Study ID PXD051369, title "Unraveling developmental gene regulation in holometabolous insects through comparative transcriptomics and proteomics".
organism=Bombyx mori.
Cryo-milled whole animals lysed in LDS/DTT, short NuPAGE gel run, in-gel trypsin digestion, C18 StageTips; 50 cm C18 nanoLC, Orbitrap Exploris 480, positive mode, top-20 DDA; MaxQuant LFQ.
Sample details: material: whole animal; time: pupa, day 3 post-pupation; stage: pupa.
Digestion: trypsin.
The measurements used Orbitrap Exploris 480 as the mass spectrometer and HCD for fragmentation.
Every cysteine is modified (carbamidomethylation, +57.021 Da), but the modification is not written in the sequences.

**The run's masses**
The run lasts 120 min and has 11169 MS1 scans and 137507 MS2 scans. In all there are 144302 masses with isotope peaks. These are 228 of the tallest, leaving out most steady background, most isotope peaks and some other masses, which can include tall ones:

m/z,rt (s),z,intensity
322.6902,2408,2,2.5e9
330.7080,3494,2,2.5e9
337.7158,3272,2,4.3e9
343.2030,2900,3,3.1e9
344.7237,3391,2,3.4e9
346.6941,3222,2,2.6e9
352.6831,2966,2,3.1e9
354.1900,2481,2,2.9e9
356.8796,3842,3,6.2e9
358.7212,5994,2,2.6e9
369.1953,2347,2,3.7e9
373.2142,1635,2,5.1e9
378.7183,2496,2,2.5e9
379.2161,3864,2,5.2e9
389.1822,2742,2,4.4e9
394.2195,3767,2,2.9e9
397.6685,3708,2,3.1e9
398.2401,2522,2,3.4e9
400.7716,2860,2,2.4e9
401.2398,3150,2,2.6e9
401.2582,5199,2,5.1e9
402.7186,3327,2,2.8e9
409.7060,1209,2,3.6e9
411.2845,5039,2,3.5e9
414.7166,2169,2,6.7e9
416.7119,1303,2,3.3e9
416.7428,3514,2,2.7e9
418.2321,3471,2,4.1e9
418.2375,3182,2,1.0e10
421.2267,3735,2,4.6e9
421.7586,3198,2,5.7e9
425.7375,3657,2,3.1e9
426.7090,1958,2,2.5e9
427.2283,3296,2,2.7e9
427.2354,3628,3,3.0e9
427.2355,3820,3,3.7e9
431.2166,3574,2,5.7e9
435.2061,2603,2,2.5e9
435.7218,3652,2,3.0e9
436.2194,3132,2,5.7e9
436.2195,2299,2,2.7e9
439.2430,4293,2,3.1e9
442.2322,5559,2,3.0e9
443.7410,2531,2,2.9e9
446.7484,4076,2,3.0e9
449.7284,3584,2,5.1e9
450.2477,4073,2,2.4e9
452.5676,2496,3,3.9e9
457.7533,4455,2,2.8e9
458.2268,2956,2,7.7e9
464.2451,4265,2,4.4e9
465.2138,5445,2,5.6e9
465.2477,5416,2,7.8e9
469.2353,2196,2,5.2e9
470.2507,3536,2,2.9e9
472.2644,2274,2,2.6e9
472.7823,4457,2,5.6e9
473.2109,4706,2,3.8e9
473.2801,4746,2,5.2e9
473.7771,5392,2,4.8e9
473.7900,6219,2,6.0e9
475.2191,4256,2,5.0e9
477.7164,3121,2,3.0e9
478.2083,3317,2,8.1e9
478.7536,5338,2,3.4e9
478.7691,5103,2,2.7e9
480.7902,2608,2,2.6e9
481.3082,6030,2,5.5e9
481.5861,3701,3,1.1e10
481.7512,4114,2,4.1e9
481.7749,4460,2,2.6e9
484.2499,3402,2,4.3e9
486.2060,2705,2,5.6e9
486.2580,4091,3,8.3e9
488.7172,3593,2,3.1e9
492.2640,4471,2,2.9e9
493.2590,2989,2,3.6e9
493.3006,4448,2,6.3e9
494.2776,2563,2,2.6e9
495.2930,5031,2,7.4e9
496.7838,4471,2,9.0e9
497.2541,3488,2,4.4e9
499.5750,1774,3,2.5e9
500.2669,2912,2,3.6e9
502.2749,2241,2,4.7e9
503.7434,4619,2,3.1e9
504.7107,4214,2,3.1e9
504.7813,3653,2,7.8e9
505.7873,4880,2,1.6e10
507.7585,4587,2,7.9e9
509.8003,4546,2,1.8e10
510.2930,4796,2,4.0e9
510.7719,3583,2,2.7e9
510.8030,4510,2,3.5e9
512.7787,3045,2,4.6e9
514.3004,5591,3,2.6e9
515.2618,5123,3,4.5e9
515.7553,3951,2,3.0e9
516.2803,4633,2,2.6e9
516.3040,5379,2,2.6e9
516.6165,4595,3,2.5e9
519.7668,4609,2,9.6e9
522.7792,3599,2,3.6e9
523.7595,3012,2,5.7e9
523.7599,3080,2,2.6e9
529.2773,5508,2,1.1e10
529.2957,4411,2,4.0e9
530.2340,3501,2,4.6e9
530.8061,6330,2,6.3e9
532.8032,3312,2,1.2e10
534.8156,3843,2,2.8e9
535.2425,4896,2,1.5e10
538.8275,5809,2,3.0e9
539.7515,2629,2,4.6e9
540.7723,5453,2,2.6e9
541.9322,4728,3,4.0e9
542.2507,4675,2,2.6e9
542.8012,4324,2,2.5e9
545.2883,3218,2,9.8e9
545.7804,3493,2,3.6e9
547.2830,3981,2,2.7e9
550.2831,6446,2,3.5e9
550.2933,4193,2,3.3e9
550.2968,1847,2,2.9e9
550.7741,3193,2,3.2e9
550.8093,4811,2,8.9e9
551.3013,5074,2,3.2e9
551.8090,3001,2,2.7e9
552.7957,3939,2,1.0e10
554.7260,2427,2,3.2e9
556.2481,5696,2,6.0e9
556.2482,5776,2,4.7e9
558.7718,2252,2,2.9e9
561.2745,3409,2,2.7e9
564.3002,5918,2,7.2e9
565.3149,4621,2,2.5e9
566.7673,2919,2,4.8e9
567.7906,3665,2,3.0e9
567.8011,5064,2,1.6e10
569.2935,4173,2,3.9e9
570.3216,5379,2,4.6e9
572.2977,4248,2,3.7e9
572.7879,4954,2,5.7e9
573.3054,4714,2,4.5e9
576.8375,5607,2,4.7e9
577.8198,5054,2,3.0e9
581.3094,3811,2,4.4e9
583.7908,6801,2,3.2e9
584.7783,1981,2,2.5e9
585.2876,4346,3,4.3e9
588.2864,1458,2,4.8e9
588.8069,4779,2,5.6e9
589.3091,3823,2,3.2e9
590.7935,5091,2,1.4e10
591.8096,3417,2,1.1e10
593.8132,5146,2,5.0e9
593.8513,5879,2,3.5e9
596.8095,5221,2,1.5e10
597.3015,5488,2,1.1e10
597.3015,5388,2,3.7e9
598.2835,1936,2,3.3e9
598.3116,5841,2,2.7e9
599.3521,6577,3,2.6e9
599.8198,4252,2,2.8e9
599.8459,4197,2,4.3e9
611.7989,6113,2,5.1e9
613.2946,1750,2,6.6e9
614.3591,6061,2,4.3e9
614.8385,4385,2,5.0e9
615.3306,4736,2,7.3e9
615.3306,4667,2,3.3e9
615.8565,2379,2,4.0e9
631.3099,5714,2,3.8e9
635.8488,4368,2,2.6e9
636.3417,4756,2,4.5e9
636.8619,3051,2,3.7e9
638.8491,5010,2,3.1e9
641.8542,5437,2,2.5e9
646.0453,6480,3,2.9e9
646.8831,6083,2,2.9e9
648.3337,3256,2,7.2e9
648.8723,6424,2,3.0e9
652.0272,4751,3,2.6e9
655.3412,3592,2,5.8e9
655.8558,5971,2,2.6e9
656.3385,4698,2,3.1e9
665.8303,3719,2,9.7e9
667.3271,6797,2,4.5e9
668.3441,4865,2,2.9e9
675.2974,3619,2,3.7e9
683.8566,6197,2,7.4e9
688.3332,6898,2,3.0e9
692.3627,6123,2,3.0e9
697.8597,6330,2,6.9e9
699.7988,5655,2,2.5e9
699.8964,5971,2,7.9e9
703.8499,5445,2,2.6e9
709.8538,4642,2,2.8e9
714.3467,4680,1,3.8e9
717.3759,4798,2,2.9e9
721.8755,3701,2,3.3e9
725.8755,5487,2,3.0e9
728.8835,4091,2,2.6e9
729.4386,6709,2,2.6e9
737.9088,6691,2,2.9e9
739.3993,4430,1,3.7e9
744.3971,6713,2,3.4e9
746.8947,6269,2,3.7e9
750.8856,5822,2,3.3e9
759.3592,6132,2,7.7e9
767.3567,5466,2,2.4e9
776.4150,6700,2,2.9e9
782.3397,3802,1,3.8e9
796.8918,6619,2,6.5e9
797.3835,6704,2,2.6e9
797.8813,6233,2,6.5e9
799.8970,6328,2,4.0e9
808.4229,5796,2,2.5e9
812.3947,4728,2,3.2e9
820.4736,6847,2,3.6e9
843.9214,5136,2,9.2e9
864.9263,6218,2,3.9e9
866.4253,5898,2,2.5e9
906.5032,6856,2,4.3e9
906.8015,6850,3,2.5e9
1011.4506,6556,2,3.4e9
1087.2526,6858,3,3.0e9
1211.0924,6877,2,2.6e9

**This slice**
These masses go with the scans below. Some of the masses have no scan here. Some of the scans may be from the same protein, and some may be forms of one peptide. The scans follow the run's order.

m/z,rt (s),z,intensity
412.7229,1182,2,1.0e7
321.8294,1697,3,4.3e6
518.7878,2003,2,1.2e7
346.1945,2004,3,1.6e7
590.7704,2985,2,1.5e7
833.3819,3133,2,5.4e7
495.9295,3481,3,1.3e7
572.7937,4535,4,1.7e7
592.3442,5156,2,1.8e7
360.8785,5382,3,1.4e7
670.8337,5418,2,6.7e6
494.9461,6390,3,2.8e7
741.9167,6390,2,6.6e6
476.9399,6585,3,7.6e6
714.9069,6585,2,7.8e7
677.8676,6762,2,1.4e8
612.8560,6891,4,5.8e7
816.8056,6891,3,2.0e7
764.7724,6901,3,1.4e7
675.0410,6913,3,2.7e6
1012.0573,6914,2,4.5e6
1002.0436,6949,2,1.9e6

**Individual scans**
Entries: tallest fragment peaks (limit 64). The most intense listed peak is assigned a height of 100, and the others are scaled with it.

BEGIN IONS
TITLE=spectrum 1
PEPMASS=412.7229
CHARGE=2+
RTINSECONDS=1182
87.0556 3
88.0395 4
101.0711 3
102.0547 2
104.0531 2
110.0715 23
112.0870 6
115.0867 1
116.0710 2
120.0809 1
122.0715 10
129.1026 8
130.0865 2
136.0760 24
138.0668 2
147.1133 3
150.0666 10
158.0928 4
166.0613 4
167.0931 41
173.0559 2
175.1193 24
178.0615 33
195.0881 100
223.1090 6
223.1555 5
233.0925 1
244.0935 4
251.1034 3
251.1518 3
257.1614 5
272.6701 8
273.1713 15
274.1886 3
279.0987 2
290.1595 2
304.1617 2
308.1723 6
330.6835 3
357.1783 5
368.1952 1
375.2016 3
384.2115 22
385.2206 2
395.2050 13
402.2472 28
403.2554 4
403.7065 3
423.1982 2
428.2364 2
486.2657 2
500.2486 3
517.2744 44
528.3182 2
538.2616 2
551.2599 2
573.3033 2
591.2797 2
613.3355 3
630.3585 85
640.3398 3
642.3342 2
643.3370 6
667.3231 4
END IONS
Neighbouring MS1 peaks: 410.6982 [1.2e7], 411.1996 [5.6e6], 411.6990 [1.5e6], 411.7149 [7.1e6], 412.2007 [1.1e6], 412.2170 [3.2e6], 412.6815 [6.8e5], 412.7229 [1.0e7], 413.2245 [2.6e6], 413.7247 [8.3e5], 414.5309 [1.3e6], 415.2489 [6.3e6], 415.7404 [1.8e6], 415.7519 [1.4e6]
Putative IDs: {"GHIDQVR": "99%"}
Annotated peaks: y_1+ at 175.12, y_2+ at 274.19, y_3+ at 402.25, y_4+ at 517.27, y_5+ at 630.36, y_6++ at 384.21, b_2+ at 195.09, b_3+ at 308.17, b_4+ at 423.20, b_5+ at 551.26, y_1-NH3+ at 158.09, y_2-NH3+ at 257.16, y_3-NH3+ at 385.22, y_4-NH3+ at 500.25, y_5-NH3+ at 613.34, b_3-H2O+ at 290.16, a_2+ at 167.09, a_4+ at 395.21, int(HI-CO) at 223.16, int(DQ) at 244.09, int(HI) at 251.15, int(IDQ) at 357.18, imm(D) at 88.04, imm(Q) at 101.07, imm(H) at 110.07, imm(R-NH3) at 112.09

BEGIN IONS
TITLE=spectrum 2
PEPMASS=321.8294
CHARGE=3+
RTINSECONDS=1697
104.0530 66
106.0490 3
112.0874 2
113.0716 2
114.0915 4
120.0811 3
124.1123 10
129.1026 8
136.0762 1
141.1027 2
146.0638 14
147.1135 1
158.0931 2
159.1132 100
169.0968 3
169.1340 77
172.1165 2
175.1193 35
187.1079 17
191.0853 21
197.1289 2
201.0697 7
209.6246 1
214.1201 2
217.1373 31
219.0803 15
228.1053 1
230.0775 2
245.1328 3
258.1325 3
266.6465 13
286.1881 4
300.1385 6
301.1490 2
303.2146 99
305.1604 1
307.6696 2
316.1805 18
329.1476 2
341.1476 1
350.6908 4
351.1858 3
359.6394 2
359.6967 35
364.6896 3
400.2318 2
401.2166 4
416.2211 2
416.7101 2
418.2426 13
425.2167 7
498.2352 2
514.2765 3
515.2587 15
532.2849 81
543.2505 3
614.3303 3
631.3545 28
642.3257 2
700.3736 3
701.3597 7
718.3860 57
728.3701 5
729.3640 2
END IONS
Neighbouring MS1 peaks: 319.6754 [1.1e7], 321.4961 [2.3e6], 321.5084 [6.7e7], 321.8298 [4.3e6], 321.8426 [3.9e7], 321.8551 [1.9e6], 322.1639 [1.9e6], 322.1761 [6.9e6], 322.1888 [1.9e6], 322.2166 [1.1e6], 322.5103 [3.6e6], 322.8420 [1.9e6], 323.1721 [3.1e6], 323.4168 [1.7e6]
Putative IDs: unassigned

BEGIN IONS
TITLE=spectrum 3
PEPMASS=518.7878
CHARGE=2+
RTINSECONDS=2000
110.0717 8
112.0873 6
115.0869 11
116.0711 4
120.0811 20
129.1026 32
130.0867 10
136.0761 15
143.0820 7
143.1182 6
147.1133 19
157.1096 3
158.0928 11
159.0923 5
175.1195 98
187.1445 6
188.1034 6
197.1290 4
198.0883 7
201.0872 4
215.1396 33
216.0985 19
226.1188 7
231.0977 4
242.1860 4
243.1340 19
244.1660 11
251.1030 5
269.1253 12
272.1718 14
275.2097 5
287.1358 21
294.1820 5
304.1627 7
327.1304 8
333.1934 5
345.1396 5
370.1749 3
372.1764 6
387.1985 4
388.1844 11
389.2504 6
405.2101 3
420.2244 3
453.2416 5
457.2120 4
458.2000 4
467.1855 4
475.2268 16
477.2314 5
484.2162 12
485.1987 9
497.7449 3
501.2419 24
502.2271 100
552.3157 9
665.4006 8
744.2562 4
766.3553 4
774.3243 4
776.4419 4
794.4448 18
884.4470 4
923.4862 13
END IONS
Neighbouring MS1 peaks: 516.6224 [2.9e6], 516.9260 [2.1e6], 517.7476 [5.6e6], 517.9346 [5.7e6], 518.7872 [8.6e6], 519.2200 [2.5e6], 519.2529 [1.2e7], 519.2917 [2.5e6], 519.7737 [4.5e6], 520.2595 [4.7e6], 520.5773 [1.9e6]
Putative IDs: {"LEELYNKK": "99%"}
Annotated peaks: y_1+ at 147.11, y_2+ at 275.21, y_3+ at 389.25, y_4+ at 552.32, y_5+ at 665.40, y_6+ at 794.44, y_7+ at 923.49, b_2+ at 243.13, b_3+ at 372.18, y_1-H2O+ at 129.10, y_1-NH3+ at 130.09, y_6-H2O+ at 776.44, y_7-H2O++ at 453.24, a_2+ at 215.14, imm(Y) at 136.08

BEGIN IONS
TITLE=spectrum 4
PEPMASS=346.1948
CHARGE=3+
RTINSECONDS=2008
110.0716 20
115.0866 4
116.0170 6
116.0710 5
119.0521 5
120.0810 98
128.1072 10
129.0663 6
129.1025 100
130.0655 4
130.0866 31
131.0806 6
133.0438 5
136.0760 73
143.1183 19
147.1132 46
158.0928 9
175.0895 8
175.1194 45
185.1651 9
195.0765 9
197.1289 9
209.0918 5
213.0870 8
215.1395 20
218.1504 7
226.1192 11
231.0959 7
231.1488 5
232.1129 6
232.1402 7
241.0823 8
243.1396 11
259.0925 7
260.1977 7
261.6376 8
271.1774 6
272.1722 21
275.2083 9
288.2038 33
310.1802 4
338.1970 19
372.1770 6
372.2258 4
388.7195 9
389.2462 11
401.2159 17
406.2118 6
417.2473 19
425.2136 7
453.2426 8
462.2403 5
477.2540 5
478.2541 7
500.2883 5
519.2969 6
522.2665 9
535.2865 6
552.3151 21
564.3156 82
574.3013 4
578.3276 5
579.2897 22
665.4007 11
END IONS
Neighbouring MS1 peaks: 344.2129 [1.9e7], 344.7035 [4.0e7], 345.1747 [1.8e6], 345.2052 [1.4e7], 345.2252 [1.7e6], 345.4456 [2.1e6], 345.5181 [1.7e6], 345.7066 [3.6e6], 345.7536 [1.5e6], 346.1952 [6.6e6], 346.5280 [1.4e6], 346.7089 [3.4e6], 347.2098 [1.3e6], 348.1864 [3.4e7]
The same neutral mass as scan 3, at another charge and at about the same time. Recurring here: that scan's b_3+, y_1+, y_2+, y_4+ and y_5+.
Putative IDs: {"LEELYNKK": "99%"}
Annotated peaks: y_1+ at 147.11, y_2+ at 275.21, y_4+ at 552.32, y_5+ at 665.40, b_3+ at 372.18, y_1-H2O+ at 129.10, y_1-NH3+ at 130.09, y_3-NH3+ at 372.23, y_4-NH3+ at 535.29, y_6-H2O++ at 388.72, y_7-H2O++ at 453.24, a_2+ at 215.14, int(YNK) at 406.21, int(LYNK) at 519.30, imm(Y) at 136.08

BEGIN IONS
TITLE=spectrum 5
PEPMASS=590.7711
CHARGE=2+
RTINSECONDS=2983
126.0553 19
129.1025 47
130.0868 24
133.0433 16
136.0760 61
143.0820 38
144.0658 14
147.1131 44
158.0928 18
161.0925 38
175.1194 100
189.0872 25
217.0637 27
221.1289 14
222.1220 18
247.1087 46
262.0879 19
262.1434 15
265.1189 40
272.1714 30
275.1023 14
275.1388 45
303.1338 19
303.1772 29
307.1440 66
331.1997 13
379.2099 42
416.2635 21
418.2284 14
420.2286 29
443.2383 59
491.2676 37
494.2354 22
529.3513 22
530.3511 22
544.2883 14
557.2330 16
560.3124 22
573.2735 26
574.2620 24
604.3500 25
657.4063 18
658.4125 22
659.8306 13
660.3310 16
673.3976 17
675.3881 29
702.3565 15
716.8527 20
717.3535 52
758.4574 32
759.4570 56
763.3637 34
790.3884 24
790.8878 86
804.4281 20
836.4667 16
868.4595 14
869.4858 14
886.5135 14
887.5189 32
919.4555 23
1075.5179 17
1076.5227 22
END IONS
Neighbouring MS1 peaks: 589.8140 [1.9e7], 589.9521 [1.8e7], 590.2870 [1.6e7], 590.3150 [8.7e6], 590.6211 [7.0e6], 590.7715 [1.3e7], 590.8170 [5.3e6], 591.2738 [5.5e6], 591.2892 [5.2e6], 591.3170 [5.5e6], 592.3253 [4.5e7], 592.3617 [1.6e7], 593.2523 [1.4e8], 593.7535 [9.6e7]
Putative IDs: {"M(ox)NDEALALCK": "99%"}
Annotated peaks: y_1+ at 147.11, y_2+ at 307.14, y_3+ at 420.23, y_4+ at 491.27, y_5+ at 604.35, y_6+ at 675.39, y_7+ at 804.43, y_8+ at 919.46, b_2+ at 262.09, y_1-H2O+ at 129.10, y_1-NH3+ at 130.09, imm(C(cam)) at 133.04
Apparently also in the isolation window: EYQTQLIQR (2+, m/z 589.81): y_1+ at 175.12, y_2+ at 303.18, y_3+ at 416.26, y_5+ at 657.41, y_6+ at 758.46, b_6+ at 763.36, y_7+ at 886.51

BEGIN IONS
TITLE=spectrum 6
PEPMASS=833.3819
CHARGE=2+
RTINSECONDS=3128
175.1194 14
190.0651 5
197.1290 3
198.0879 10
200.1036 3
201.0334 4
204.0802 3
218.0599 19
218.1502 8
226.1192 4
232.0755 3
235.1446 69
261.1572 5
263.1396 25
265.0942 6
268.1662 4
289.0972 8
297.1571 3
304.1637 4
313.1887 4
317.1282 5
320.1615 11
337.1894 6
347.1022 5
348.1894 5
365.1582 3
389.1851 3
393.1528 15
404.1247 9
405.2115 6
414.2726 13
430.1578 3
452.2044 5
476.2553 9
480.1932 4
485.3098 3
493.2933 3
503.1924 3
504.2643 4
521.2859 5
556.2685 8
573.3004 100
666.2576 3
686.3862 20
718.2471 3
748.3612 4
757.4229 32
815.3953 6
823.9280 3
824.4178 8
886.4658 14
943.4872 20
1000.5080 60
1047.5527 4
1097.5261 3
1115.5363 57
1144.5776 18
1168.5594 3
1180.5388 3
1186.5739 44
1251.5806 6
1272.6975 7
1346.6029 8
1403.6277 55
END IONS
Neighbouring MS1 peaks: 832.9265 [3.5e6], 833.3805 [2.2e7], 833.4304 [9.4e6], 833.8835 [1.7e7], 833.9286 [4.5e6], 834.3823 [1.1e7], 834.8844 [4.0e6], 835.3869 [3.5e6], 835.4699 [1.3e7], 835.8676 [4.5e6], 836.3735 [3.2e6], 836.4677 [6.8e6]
Putative IDs: {"YVGCADGGEALPATER": "99%"}
Annotated peaks: y_1+ at 175.12, y_2+ at 304.16, y_3+ at 405.21, y_5+ at 573.30, y_6+ at 686.39, y_7+ at 757.42, y_8+ at 886.47, y_9+ at 943.49, y_10+ at 1000.51, y_11+ at 1115.54, y_12+ at 1186.57, y_13+ at 1346.60, y_14+ at 1403.63, b_2+ at 263.14, b_3+ at 320.16, b_4+ at 480.19, b_6+ at 666.26, y_5-NH3+ at 556.27, y_11-H2O+ at 1097.53, y_12-H2O+ at 1168.56, a_2+ at 235.14, int(GC-CO) at 190.07, int(CA-CO) at 204.08, int(GC) at 218.06, int(CA) at 232.08, int(GCA) at 289.10, int(VGC) at 317.13, int(CAD) at 347.10, int(GCAD) at 404.12

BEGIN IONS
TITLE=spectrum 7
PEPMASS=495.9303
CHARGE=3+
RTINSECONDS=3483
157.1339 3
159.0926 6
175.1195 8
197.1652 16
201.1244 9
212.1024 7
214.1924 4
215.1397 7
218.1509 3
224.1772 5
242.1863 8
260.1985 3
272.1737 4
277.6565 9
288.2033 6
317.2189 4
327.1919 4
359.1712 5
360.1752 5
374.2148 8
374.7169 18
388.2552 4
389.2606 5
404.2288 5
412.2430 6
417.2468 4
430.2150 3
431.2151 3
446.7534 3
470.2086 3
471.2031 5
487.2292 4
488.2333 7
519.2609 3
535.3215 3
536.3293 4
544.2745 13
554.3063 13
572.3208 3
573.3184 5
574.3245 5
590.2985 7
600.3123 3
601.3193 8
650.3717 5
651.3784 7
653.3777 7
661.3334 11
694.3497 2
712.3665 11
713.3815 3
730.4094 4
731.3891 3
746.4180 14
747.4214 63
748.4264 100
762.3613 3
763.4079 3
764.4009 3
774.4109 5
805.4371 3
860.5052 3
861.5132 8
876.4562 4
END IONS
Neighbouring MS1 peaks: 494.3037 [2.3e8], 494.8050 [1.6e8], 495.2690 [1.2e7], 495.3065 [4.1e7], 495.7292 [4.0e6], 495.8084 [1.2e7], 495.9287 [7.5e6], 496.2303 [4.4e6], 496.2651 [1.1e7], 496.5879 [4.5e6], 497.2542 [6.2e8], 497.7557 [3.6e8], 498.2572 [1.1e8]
Putative IDs: {"KQASEPALAADWAK": "90%"}
Annotated peaks: y_2+ at 218.15, y_3+ at 404.23, y_4+ at 519.26, y_5+ at 590.30, y_6+ at 661.33, y_7+ at 774.41, b_5+ at 544.27, b_7+ at 712.37, y_2-NH3+ at 201.12, b_7-H2O+ at 694.35, imm(W) at 159.09

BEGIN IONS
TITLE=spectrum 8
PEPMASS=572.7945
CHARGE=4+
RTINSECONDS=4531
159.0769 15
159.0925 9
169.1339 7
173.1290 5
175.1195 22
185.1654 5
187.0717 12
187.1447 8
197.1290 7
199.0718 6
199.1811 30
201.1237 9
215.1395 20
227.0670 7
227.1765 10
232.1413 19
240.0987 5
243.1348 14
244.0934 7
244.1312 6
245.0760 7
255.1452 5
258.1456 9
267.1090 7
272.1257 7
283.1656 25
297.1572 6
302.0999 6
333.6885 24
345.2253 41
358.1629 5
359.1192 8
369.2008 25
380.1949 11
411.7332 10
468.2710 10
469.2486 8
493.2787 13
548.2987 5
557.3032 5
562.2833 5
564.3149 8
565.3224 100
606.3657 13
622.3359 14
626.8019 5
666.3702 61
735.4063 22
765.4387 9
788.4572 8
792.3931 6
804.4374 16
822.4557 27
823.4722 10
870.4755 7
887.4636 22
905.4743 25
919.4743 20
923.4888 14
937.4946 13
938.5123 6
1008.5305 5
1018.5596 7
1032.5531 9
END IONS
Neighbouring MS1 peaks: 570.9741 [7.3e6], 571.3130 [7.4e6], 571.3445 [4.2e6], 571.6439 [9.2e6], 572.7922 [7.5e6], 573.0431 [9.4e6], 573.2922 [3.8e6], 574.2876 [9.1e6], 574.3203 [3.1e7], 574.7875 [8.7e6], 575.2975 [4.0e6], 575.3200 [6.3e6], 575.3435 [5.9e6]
Putative IDs: {"IIEHLESTLEDADGVTPVHGR": "99%"}
Annotated peaks: y_1+ at 175.12, y_2+ at 232.14, y_3+ at 369.20, y_4+ at 468.27, y_5+ at 565.32, y_5++ at 283.17, y_6+ at 666.37, y_6++ at 333.69, y_7+ at 765.44, y_8+ at 822.46, y_8++ at 411.73, y_9+ at 937.49, y_9++ at 469.25, y_10+ at 1008.53, y_11++ at 562.28, y_12++ at 626.80, b_2+ at 227.18, b_4+ at 493.28, b_5+ at 606.37, b_6+ at 735.41, b_8+ at 923.49, y_5-NH3+ at 548.30, y_9-H2O+ at 919.47, b_8-H2O+ at 905.47, b_9-H2O+ at 1018.56, a_2+ at 199.18, int(DA-CO) at 159.08, int(PV-CO) at 169.13, int(VT-CO) at 173.13, int(DA) at 187.07, int(TL-CO) at 187.14, int(PV) at 197.13, int(VT) at 201.12, int(TL) at 215.14, int(ED-H2O) at 227.07, int(IE) at 243.13, int(ADG) at 244.09, int(ED) at 245.08, int(GVT) at 258.15, int(EH) at 267.11, int(DGV) at 272.13, int(DAD) at 302.10, int(LED) at 358.16, int(DADG) at 359.12, int(IEH) at 380.19

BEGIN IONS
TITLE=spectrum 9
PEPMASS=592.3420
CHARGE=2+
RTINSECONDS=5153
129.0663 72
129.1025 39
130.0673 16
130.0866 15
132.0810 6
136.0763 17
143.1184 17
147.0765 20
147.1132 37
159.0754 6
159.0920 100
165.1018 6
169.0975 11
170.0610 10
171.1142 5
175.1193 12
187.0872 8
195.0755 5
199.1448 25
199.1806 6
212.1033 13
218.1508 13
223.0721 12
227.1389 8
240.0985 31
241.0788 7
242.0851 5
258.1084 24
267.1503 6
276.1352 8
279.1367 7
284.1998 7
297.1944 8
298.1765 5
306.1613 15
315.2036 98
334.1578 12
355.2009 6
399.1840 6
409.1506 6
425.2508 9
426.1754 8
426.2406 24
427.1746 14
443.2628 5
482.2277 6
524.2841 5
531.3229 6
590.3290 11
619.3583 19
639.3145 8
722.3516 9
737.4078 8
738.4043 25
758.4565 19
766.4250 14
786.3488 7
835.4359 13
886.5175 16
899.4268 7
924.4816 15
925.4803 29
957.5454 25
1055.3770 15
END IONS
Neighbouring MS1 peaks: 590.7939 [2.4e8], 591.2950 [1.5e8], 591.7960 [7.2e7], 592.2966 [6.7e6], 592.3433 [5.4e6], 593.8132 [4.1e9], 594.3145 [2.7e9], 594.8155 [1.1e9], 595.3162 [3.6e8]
Putative IDs: {"(ac)-ALAGAGAVLTAAR": "40%"}
Annotated peaks: y_1+ at 175.12, y_5+ at 531.32, y_8+ at 758.46, y_10+ at 886.52, y_11+ at 957.55, b_2+ at 227.14, b_3+ at 298.18, b_4+ at 355.20, b_5+ at 426.24, a_2+ at 199.14

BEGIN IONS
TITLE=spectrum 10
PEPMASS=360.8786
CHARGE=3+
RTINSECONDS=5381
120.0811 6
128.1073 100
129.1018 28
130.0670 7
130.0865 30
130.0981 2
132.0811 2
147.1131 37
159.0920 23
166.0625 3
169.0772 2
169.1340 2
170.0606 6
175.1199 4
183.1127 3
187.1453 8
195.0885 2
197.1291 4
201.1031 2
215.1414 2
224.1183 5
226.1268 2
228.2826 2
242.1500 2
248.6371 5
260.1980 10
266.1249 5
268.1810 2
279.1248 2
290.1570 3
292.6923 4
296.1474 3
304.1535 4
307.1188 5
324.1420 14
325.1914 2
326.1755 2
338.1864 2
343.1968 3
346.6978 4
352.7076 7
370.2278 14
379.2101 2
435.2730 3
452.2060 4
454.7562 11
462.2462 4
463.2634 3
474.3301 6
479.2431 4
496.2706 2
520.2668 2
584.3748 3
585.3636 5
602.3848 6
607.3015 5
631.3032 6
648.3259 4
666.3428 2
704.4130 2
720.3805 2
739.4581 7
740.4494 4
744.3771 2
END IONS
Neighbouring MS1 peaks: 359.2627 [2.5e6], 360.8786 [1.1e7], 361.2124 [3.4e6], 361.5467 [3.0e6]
Putative IDs: {"(ac)-LWHQLTLK": "90%"}
Annotated peaks: y_1+ at 147.11, y_2+ at 260.20, y_4+ at 474.33, y_5+ at 602.38, y_6++ at 370.23, y_7++ at 463.26, b_3+ at 479.24, b_4+ at 607.30, b_4++ at 304.15, b_5+ at 720.38, y_1-H2O+ at 129.10, y_1-NH3+ at 130.09, y_5-H2O+ at 584.37, y_5-NH3+ at 585.36, y_5-H2O++ at 292.69, y_7-NH3++ at 454.76, a_1+ at 128.11, int(LT-CO) at 187.15, int(LT-H2O) at 197.13, int(LT) at 215.14, int(QL) at 242.15, int(HQ) at 266.12, int(QLT) at 343.20, int(HQL) at 379.21, int(WHQ) at 452.21, imm(W) at 159.09

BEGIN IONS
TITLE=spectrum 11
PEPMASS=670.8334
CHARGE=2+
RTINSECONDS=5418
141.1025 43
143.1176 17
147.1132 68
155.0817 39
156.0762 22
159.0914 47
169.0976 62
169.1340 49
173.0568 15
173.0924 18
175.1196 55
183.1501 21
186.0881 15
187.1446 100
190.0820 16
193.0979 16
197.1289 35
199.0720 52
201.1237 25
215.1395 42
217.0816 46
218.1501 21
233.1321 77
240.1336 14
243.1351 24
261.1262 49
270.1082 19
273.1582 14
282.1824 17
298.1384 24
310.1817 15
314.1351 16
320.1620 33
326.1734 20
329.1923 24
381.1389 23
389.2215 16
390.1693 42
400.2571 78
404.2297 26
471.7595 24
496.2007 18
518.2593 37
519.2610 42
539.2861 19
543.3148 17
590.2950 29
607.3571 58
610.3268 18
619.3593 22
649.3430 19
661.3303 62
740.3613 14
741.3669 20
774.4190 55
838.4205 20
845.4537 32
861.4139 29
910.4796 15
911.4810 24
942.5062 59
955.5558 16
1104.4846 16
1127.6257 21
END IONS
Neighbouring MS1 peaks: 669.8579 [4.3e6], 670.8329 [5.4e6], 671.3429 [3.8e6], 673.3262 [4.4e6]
Against scan 7, this peptide measures about 145.12 Da lighter. Shared peaks include that scan's y_2+, y_3+, y_4+, y_5+, y_6+ and y_7+.
Putative IDs: {"(pyro)-QASEPALAADWAK": "90%"}
Annotated peaks: y_1+ at 147.11, y_2+ at 218.15, y_3+ at 404.23, y_4+ at 519.26, y_5+ at 590.30, y_6+ at 661.33, y_7+ at 774.42, y_8+ at 845.45, y_9+ at 942.51, y_9++ at 471.76, b_3+ at 270.11, b_5+ at 496.20, y_2-NH3+ at 201.12, b_4-H2O+ at 381.14, a_2+ at 155.08, int(PAL) at 282.18, int(EPA) at 298.14, int(SEP) at 314.14, int(PALAAD) at 539.29, imm(W) at 159.09

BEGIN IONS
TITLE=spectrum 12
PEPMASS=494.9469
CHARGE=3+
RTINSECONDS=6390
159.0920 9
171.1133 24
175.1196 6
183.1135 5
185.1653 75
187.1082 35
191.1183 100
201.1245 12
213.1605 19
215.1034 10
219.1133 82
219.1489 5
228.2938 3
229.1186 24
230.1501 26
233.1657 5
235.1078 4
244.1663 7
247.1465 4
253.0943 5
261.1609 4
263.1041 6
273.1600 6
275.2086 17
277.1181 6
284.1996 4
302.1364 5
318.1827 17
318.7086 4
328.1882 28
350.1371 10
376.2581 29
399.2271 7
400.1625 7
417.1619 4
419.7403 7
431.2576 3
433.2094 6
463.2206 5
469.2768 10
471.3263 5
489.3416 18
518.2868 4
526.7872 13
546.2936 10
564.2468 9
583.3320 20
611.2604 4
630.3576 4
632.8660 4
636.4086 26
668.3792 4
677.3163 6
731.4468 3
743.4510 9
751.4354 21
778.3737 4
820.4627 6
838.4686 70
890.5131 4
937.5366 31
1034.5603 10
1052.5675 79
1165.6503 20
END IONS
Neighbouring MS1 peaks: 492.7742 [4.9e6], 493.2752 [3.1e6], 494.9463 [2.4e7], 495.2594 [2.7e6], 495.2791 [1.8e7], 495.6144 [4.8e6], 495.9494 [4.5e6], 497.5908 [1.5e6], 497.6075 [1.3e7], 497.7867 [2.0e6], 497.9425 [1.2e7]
Putative IDs: {"FAVIDVSDFLTKK": "99%"}
Annotated peaks: y_2+ at 275.21, y_3+ at 376.26, y_4+ at 489.34, y_5+ at 636.41, y_5++ at 318.71, y_6+ at 751.44, y_7+ at 838.47, y_7++ at 419.74, y_8+ at 937.54, y_8++ at 469.28, y_9+ at 1052.57, y_9++ at 526.79, y_10+ at 1165.65, y_10++ at 583.33, y_11++ at 632.87, y_12++ at 668.38, b_2+ at 219.11, b_3+ at 318.18, b_5+ at 546.29, y_4-H2O+ at 471.33, y_7-H2O+ at 820.46, y_9-H2O+ at 1034.56, a_2+ at 191.12, int(AV) at 171.11, int(VI-CO) at 185.17, int(VS) at 187.11, int(ID-CO) at 201.12, int(VI) at 213.16, int(DV) at 215.10, int(ID) at 229.12, int(TK) at 230.15, int(FL-CO) at 233.17, int(DF-CO) at 235.11, int(FL) at 261.16, int(DF) at 263.10, int(AVI) at 284.20, int(DVS) at 302.14, int(VID) at 328.19, int(SDF) at 350.14, int(AVID) at 399.23, int(DVSD) at 417.16, int(SDFL) at 463.22

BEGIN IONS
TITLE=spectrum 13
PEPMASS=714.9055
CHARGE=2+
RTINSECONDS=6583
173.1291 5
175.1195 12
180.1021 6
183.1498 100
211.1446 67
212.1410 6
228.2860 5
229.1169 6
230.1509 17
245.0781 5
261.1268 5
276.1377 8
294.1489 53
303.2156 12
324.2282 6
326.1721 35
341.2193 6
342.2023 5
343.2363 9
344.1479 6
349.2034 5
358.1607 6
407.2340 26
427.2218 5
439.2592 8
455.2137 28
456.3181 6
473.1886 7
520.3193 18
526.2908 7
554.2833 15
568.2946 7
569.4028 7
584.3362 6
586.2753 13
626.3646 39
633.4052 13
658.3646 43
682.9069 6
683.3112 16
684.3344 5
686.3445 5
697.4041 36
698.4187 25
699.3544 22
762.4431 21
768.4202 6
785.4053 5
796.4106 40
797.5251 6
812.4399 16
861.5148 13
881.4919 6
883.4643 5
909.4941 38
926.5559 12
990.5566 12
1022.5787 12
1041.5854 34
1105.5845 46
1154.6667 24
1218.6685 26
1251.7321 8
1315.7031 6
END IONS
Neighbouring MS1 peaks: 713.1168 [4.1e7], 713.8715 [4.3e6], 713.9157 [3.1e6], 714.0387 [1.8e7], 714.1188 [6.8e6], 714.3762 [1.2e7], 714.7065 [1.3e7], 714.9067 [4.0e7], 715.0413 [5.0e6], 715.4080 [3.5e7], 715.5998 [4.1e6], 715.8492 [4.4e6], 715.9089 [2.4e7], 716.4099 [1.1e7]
Putative IDs: {"IPLDEVELLIM(ox)K": "99%"}
Annotated peaks: y_2+ at 294.15, y_3+ at 407.23, y_4+ at 520.32, y_5+ at 633.41, y_6+ at 762.44, y_7+ at 861.51, y_8+ at 990.56, y_9+ at 1105.58, y_10+ at 1218.67, y_11++ at 658.36, b_2+ at 211.14, b_3+ at 324.23, b_4+ at 439.26, b_5+ at 568.29, b_7+ at 796.41, b_8+ at 909.49, b_9+ at 1022.58, y_2-CH4SO+ at 230.15, y_2-H2O+ at 276.14, y_3-CH4SO+ at 343.24, y_4-CH4SO+ at 456.32, y_5-CH4SO+ at 569.40, y_8-CH4SO+ at 926.56, y_9-CH4SO+ at 1041.59, y_10-CH4SO+ at 1154.67, y_11-CH4SO++ at 626.36, a_2+ at 183.15, a_7+ at 768.42, p-CH4SO++ at 682.91, int(LD) at 229.12, int(DE) at 245.08, int(IM(ox)) at 261.13, int(PLD) at 326.17, int(VEL) at 342.20, int(DEV) at 344.15, int(LDE) at 358.16, int(PLDE) at 455.21, int(DEVE) at 473.19, int(PLDEV) at 554.28

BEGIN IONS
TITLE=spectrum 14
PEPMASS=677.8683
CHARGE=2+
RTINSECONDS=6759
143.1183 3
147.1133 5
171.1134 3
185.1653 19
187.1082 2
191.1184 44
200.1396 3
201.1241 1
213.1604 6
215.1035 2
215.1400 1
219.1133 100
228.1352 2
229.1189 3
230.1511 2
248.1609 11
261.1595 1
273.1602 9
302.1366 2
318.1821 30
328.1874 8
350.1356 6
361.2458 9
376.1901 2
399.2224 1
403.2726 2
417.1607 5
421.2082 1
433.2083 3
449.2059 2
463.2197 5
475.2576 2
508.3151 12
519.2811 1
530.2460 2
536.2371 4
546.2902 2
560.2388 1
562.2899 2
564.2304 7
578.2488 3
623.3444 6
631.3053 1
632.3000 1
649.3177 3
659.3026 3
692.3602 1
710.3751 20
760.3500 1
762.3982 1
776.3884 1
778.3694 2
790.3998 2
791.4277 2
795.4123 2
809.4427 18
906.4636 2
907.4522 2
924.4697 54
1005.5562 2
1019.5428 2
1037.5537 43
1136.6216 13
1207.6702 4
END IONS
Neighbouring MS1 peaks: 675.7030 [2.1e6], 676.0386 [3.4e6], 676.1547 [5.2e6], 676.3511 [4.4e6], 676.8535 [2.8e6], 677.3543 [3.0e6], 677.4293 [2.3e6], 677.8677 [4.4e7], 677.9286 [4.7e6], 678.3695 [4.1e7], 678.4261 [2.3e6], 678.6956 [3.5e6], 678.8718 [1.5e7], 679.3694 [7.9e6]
Against scan 12, the neutral mass is about 128.10 Da lighter. The peaks in common include that scan's b_2+, b_3+ and b_5+. Shifted by that mass: that scan's y_2+ to 147.11 (y_1+ here), y_3+ to 248.16 (y_2+ here), y_4+ to 361.25 (y_3+ here), y_5+ to 508.32 (y_4+ here), y_6+ to 623.34 (y_5+ here).
Putative IDs: {"FAVIDVSDFLTK": "99%"}
Annotated peaks: y_1+ at 147.11, y_2+ at 248.16, y_3+ at 361.25, y_4+ at 508.32, y_5+ at 623.34, y_6+ at 710.38, y_7+ at 809.44, y_8+ at 924.47, y_9+ at 1037.55, y_9++ at 519.28, y_10+ at 1136.62, y_11+ at 1207.67, b_2+ at 219.11, b_3+ at 318.18, b_5+ at 546.29, y_2-H2O+ at 230.15, y_6-H2O+ at 692.36, y_7-H2O+ at 791.43, y_8-H2O+ at 906.46, y_9-H2O+ at 1019.54, a_2+ at 191.12, int(AV-CO) at 143.12, int(AV) at 171.11, int(VI-CO) at 185.17, int(VS) at 187.11, int(ID-CO) at 201.12, int(VI) at 213.16, int(DV) at 215.10, int(LT) at 215.14, int(ID) at 229.12, int(FL) at 261.16, int(DVS) at 302.14, int(VID) at 328.19, int(SDF) at 350.14, int(DFL) at 376.19, int(AVID) at 399.22, int(DVSD) at 417.16, int(VSDF) at 449.21, int(SDFL) at 463.22

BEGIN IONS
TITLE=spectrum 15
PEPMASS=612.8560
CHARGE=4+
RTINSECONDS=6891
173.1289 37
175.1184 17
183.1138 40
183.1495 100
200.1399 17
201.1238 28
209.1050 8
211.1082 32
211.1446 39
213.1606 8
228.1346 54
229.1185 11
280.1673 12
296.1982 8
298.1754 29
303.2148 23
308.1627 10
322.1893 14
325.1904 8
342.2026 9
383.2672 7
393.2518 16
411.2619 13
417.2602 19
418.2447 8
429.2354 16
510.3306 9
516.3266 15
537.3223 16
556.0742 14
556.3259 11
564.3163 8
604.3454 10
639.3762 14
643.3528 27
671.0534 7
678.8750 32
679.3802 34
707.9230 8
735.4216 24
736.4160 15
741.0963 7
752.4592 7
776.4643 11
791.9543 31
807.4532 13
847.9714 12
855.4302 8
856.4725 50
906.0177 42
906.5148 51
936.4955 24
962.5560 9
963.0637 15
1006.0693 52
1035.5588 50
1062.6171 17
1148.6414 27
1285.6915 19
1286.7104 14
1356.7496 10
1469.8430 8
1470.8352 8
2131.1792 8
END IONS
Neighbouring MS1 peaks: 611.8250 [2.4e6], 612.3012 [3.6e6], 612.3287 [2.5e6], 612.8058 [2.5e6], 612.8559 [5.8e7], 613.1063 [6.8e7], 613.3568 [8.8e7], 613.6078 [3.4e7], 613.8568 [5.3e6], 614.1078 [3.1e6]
Putative IDs: {"INPLSLVEIIAHIVEQYVNKR": "99%"}
Annotated peaks: y_1+ at 175.12, y_2+ at 303.21, y_3+ at 417.26, y_4+ at 516.33, y_5+ at 679.38, y_6+ at 807.45, y_7+ at 936.50, y_8+ at 1035.56, y_9+ at 1148.64, y_10+ at 1285.69, y_10++ at 643.35, y_10+++ at 429.24, y_11+ at 1356.75, y_11++ at 678.88, y_12+ at 1469.84, y_12++ at 735.42, y_13++ at 791.95, y_14++ at 856.47, y_15++ at 906.02, y_15+++ at 604.35, y_16++ at 962.56, y_17++ at 1006.07, y_17+++ at 671.05, y_18++ at 1062.62, y_19+++ at 741.10, y_19++++ at 556.07, b_2+ at 228.13, b_3+ at 325.19, y_14-NH3++ at 847.97, b_2-NH3+ at 211.11, b_3-NH3+ at 308.16, a_2+ at 200.14, int(LS-CO) at 173.13, int(LS-H2O) at 183.11, int(PL-CO) at 183.15, int(LS) at 201.12, int(AH) at 209.11, int(PL) at 211.14, int(LV) at 213.16, int(VE) at 229.12, int(PLS-H2O) at 280.17, int(PLS) at 298.18, int(IAH) at 322.19, int(LVE) at 342.20, int(PLSL) at 411.26, int(PLSLV) at 510.33, int(PLSLVE) at 639.38, y_19++++ isotope at 556.33, y_15++ isotope at 906.51, y_16++ isotope at 963.06, y_12+ isotope at 1470.84

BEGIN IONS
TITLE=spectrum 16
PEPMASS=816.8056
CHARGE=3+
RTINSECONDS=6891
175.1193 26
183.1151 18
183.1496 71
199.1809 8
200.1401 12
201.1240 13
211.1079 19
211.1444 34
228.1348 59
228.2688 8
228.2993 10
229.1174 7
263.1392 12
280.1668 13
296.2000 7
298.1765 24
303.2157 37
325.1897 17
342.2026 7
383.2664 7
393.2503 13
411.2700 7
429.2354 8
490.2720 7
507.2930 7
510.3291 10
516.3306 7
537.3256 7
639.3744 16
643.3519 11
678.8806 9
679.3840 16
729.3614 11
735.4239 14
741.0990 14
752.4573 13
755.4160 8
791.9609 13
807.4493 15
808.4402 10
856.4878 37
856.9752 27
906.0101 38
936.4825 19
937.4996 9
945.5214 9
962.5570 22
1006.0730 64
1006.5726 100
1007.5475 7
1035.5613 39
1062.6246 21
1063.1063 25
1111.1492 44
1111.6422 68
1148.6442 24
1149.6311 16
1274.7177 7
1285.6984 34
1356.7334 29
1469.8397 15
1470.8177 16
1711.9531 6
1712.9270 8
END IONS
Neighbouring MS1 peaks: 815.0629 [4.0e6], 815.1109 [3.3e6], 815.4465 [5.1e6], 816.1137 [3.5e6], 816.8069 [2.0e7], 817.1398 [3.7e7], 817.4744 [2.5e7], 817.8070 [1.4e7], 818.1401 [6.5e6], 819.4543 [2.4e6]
Same neutral mass as scan 15, in a different charge state and at about the same time. Recurring here: scan 15's y_12++, y_13++, y_14++, y_15++, y_16++, y_17++, y_18++ and y_19+++.
Putative IDs: {"INPLSLVEIIAHIVEQYVNKR": "99%"}
Annotated peaks: y_1+ at 175.12, y_2+ at 303.22, y_4+ at 516.33, y_5+ at 679.38, y_6+ at 807.45, y_7+ at 936.48, y_8+ at 1035.56, y_9+ at 1148.64, y_10+ at 1285.70, y_10++ at 643.35, y_11+ at 1356.73, y_11++ at 678.88, y_12+ at 1469.84, y_12++ at 735.42, y_13++ at 791.96, y_14+ at 1711.95, y_14++ at 856.49, y_15++ at 906.01, y_16++ at 962.56, y_17++ at 1006.07, y_18++ at 1062.62, y_19++ at 1111.15, y_19+++ at 741.10, b_2+ at 228.13, b_3+ at 325.19, b_2-NH3+ at 211.11, b_5-H2O+ at 507.29, a_2+ at 200.14, int(LS-H2O) at 183.12, int(PL-CO) at 183.15, int(LS) at 201.12, int(PL) at 211.14, int(VE) at 229.12, int(YV) at 263.14, int(PLS-H2O) at 280.17, int(PLS) at 298.18, int(LVE) at 342.20, int(SLVE) at 429.24, int(PLSLV) at 510.33, int(PLSLVE) at 639.37, y_17++ isotope at 1006.57, y_19++ isotope at 1111.64

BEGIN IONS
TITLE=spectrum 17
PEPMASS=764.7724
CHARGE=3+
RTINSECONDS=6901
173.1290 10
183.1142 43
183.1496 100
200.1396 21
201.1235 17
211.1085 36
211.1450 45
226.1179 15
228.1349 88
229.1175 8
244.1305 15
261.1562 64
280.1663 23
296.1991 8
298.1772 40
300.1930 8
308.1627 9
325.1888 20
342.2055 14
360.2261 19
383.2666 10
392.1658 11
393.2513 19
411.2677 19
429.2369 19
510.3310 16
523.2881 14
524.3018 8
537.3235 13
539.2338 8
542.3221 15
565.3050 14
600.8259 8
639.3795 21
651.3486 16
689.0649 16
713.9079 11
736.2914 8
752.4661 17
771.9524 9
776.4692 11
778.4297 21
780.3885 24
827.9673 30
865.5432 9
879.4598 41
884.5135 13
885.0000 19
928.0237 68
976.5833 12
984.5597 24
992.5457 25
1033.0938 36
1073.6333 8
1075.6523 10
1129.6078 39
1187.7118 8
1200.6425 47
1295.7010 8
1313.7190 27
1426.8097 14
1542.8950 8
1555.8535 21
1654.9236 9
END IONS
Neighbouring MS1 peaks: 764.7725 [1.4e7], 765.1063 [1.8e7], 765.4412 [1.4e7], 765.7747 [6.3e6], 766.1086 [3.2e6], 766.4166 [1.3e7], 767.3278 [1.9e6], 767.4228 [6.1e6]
Compared with scan 15, this peptide measures about 156.10 Da lighter. The peaks in common include that scan's b_2+ and b_3+. Shifted by that mass: that scan's y_3+ to 261.16 (y_2+ here), y_4+ to 360.23 (y_3+ here), y_5+ to 523.29 (y_4+ here), y_6+ to 651.35 (y_5+ here), y_7+ to 780.39 (y_6+ here).
Putative IDs: {"INPLSLVEIIAHIVEQYVNK": "99%"}
Annotated peaks: y_2+ at 261.16, y_3+ at 360.23, y_4+ at 523.29, y_5+ at 651.35, y_6+ at 780.39, y_7+ at 879.46, y_8+ at 992.55, y_9+ at 1129.61, y_9++ at 565.31, y_10+ at 1200.64, y_10++ at 600.83, y_11+ at 1313.72, y_12+ at 1426.81, y_12++ at 713.91, y_13+ at 1555.85, y_13++ at 778.43, y_14+ at 1654.92, y_14++ at 827.97, y_15++ at 884.51, y_16++ at 928.02, y_17++ at 984.56, y_18++ at 1033.09, y_18+++ at 689.06, b_2+ at 228.13, b_3+ at 325.19, y_2-NH3+ at 244.13, b_2-NH3+ at 211.11, b_3-NH3+ at 308.16, b_10-NH3+ at 1075.65, a_2+ at 200.14, int(LS-CO) at 173.13, int(LS-H2O) at 183.11, int(PL-CO) at 183.15, int(LS) at 201.12, int(PL) at 211.15, int(VE) at 229.12, int(PLS-H2O) at 280.17, int(PLS) at 298.18, int(SLV) at 300.19, int(LVE) at 342.21, int(SLVE) at 429.24, int(PLSLV) at 510.33

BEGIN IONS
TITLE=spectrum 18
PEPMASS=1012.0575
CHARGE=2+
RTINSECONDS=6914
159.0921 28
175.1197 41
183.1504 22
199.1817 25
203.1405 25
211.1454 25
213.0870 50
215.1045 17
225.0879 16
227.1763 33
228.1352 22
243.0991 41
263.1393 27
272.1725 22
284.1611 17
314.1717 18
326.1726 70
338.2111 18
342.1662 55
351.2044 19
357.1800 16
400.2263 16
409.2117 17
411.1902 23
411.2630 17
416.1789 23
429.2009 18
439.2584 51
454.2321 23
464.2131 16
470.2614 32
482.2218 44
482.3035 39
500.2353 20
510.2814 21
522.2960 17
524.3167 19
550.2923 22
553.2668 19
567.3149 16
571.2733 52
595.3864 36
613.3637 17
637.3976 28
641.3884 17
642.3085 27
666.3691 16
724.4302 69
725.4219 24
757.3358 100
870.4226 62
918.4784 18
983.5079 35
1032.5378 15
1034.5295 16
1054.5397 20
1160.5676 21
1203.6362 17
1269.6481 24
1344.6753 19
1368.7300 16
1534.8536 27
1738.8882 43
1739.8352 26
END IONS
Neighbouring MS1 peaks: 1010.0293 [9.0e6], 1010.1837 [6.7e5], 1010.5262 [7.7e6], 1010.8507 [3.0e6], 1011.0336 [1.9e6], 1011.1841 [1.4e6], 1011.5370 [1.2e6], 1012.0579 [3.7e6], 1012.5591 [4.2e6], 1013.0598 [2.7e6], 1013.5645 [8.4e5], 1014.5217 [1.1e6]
Putative IDs: {"(ac)-EAVSAAADLLATVQPDLIIA": "90%"}
Annotated peaks: y_2+ at 203.14, y_6+ at 641.39, b_2+ at 243.10, b_3+ at 342.17, b_4+ at 429.20, b_5+ at 500.24, b_6+ at 571.27, b_7+ at 642.31, b_8+ at 757.34, b_9+ at 870.42, b_10+ at 983.51, b_11+ at 1054.54, b_2-H2O+ at 225.09, b_4-H2O+ at 411.19, b_5-H2O+ at 482.22, b_6-H2O+ at 553.27, a_2+ at 215.10, a_3+ at 314.17, int(PDL) at 326.17, int(PDLI) at 439.26, int(QPDL) at 454.23

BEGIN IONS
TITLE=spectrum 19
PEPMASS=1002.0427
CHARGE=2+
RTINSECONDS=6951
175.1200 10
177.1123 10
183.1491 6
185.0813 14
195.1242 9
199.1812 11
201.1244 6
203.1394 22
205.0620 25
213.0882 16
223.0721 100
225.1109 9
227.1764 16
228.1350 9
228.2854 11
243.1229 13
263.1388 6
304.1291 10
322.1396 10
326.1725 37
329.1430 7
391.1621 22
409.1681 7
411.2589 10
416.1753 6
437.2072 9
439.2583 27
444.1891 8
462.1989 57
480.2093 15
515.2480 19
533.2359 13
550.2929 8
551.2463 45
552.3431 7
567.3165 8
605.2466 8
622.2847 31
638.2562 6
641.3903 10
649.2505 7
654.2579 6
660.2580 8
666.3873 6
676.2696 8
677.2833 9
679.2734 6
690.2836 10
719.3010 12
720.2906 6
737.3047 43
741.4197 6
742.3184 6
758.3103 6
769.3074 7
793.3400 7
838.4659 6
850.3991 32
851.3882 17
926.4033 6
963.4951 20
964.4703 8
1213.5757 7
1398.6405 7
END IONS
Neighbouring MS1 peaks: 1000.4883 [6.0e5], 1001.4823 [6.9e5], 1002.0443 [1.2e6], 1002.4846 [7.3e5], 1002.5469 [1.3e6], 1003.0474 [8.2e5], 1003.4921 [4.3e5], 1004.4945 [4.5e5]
Against scan 18, this peptide measures about 20.03 Da lighter. Recurring here: that scan's y_2+ and y_6+. Shifted by that mass: scan 18's b_2+ to 223.07, b_3+ to 322.14, b_4+ to 409.17, b_5+ to 480.21, b_6+ to 551.25.
Putative IDs: {"EAVSAAADLLATVQPDLIIA plus a sodium ion in place of a proton (+21.982 Da), site not determined": "90%"}
Annotated peaks: y_2+ at 203.14, y_6+ at 641.39, b_2+ at 223.07, b_3+ at 322.14, b_4+ at 409.17, b_5+ at 480.21, b_6+ at 551.25, b_7+ at 622.28, b_8+ at 737.30, b_9+ at 850.40, b_10+ at 963.50, b_2-H2O+ at 205.06, b_3-H2O+ at 304.13, b_4-H2O+ at 391.16, b_5-H2O+ at 462.20, b_6-H2O+ at 533.24, b_8-H2O+ at 719.30, int(LL-CO) at 199.18, int(TV) at 201.12, int(PD) at 213.09, int(LL) at 227.18, int(VQ) at 228.14, int(PDL) at 326.17, int(PDLI) at 439.26, int(PDLII) at 552.34

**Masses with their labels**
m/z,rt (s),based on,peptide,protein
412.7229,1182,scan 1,GHIDQVR,26S proteasome non-ATPase regulatory subunit 13 (Q2F5J1)
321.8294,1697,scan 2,unassigned,-
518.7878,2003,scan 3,LEELYNKK,26S proteasome non-ATPase regulatory subunit 13 (Q2F5J1)
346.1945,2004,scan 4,LEELYNKK,26S proteasome non-ATPase regulatory subunit 13 (Q2F5J1)
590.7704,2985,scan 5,M(ox)NDEALALCK,26S proteasome non-ATPase regulatory subunit 13 (Q2F5J1)
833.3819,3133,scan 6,YVGCADGGEALPATER,26S proteasome non-ATPase regulatory subunit 13 (Q2F5J1)
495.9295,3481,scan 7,KQASEPALAADWAK,26S proteasome non-ATPase regulatory subunit 13 (Q2F5J1)
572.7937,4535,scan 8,IIEHLESTLEDADGVTPVHGR,26S proteasome non-ATPase regulatory subunit 13 (Q2F5J1)
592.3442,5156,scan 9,(ac)-ALAGAGAVLTAAR (only a guess),"26S proteasome non-ATPase regulatory subunit 13 (Q2F5J1), if the peptide is right"
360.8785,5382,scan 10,(ac)-LWHQLTLK,26S proteasome non-ATPase regulatory subunit 13 (Q2F5J1)
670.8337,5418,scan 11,(pyro)-QASEPALAADWAK,26S proteasome non-ATPase regulatory subunit 13 (Q2F5J1)
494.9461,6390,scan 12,FAVIDVSDFLTKK,26S proteasome non-ATPase regulatory subunit 13 (Q2F5J1)
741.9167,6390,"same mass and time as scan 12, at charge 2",FAVIDVSDFLTKK,26S proteasome non-ATPase regulatory subunit 13 (Q2F5J1)
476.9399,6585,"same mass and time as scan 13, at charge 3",IPLDEVELLIM(ox)K,26S proteasome non-ATPase regulatory subunit 13 (Q2F5J1)
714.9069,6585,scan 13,IPLDEVELLIM(ox)K,26S proteasome non-ATPase regulatory subunit 13 (Q2F5J1)
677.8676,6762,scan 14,FAVIDVSDFLTK,26S proteasome non-ATPase regulatory subunit 13 (Q2F5J1)
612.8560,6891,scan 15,INPLSLVEIIAHIVEQYVNKR,26S proteasome non-ATPase regulatory subunit 13 (Q2F5J1)
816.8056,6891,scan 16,INPLSLVEIIAHIVEQYVNKR,26S proteasome non-ATPase regulatory subunit 13 (Q2F5J1)
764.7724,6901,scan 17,INPLSLVEIIAHIVEQYVNK,26S proteasome non-ATPase regulatory subunit 13 (Q2F5J1)
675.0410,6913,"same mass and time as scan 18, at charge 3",(ac)-EAVSAAADLLATVQPDLIIA,26S proteasome non-ATPase regulatory subunit 13 (Q2F5J1)
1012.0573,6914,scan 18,(ac)-EAVSAAADLLATVQPDLIIA,26S proteasome non-ATPase regulatory subunit 13 (Q2F5J1)
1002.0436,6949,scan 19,EAVSAAADLLATVQPDLIIA with a sodium ion in place of a proton (+21.982 Da) (unlocalised),26S proteasome non-ATPase regulatory subunit 13 (Q2F5J1)

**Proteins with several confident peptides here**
- Scans 1, 3, 4, 5, 6, 7, 8, 10, 11, 12, 13, 14, 15, 16, 17, 18 and 19: 14 peptides of 26S proteasome non-ATPase regulatory subunit 13 (693113, Q2F5J1). These scans cover residues 6-47, 78-98, 113-122, 142-162, 187-202, 310-321, 330-336 and 366-385 of its 385 residues. Scan 9 may belong here too.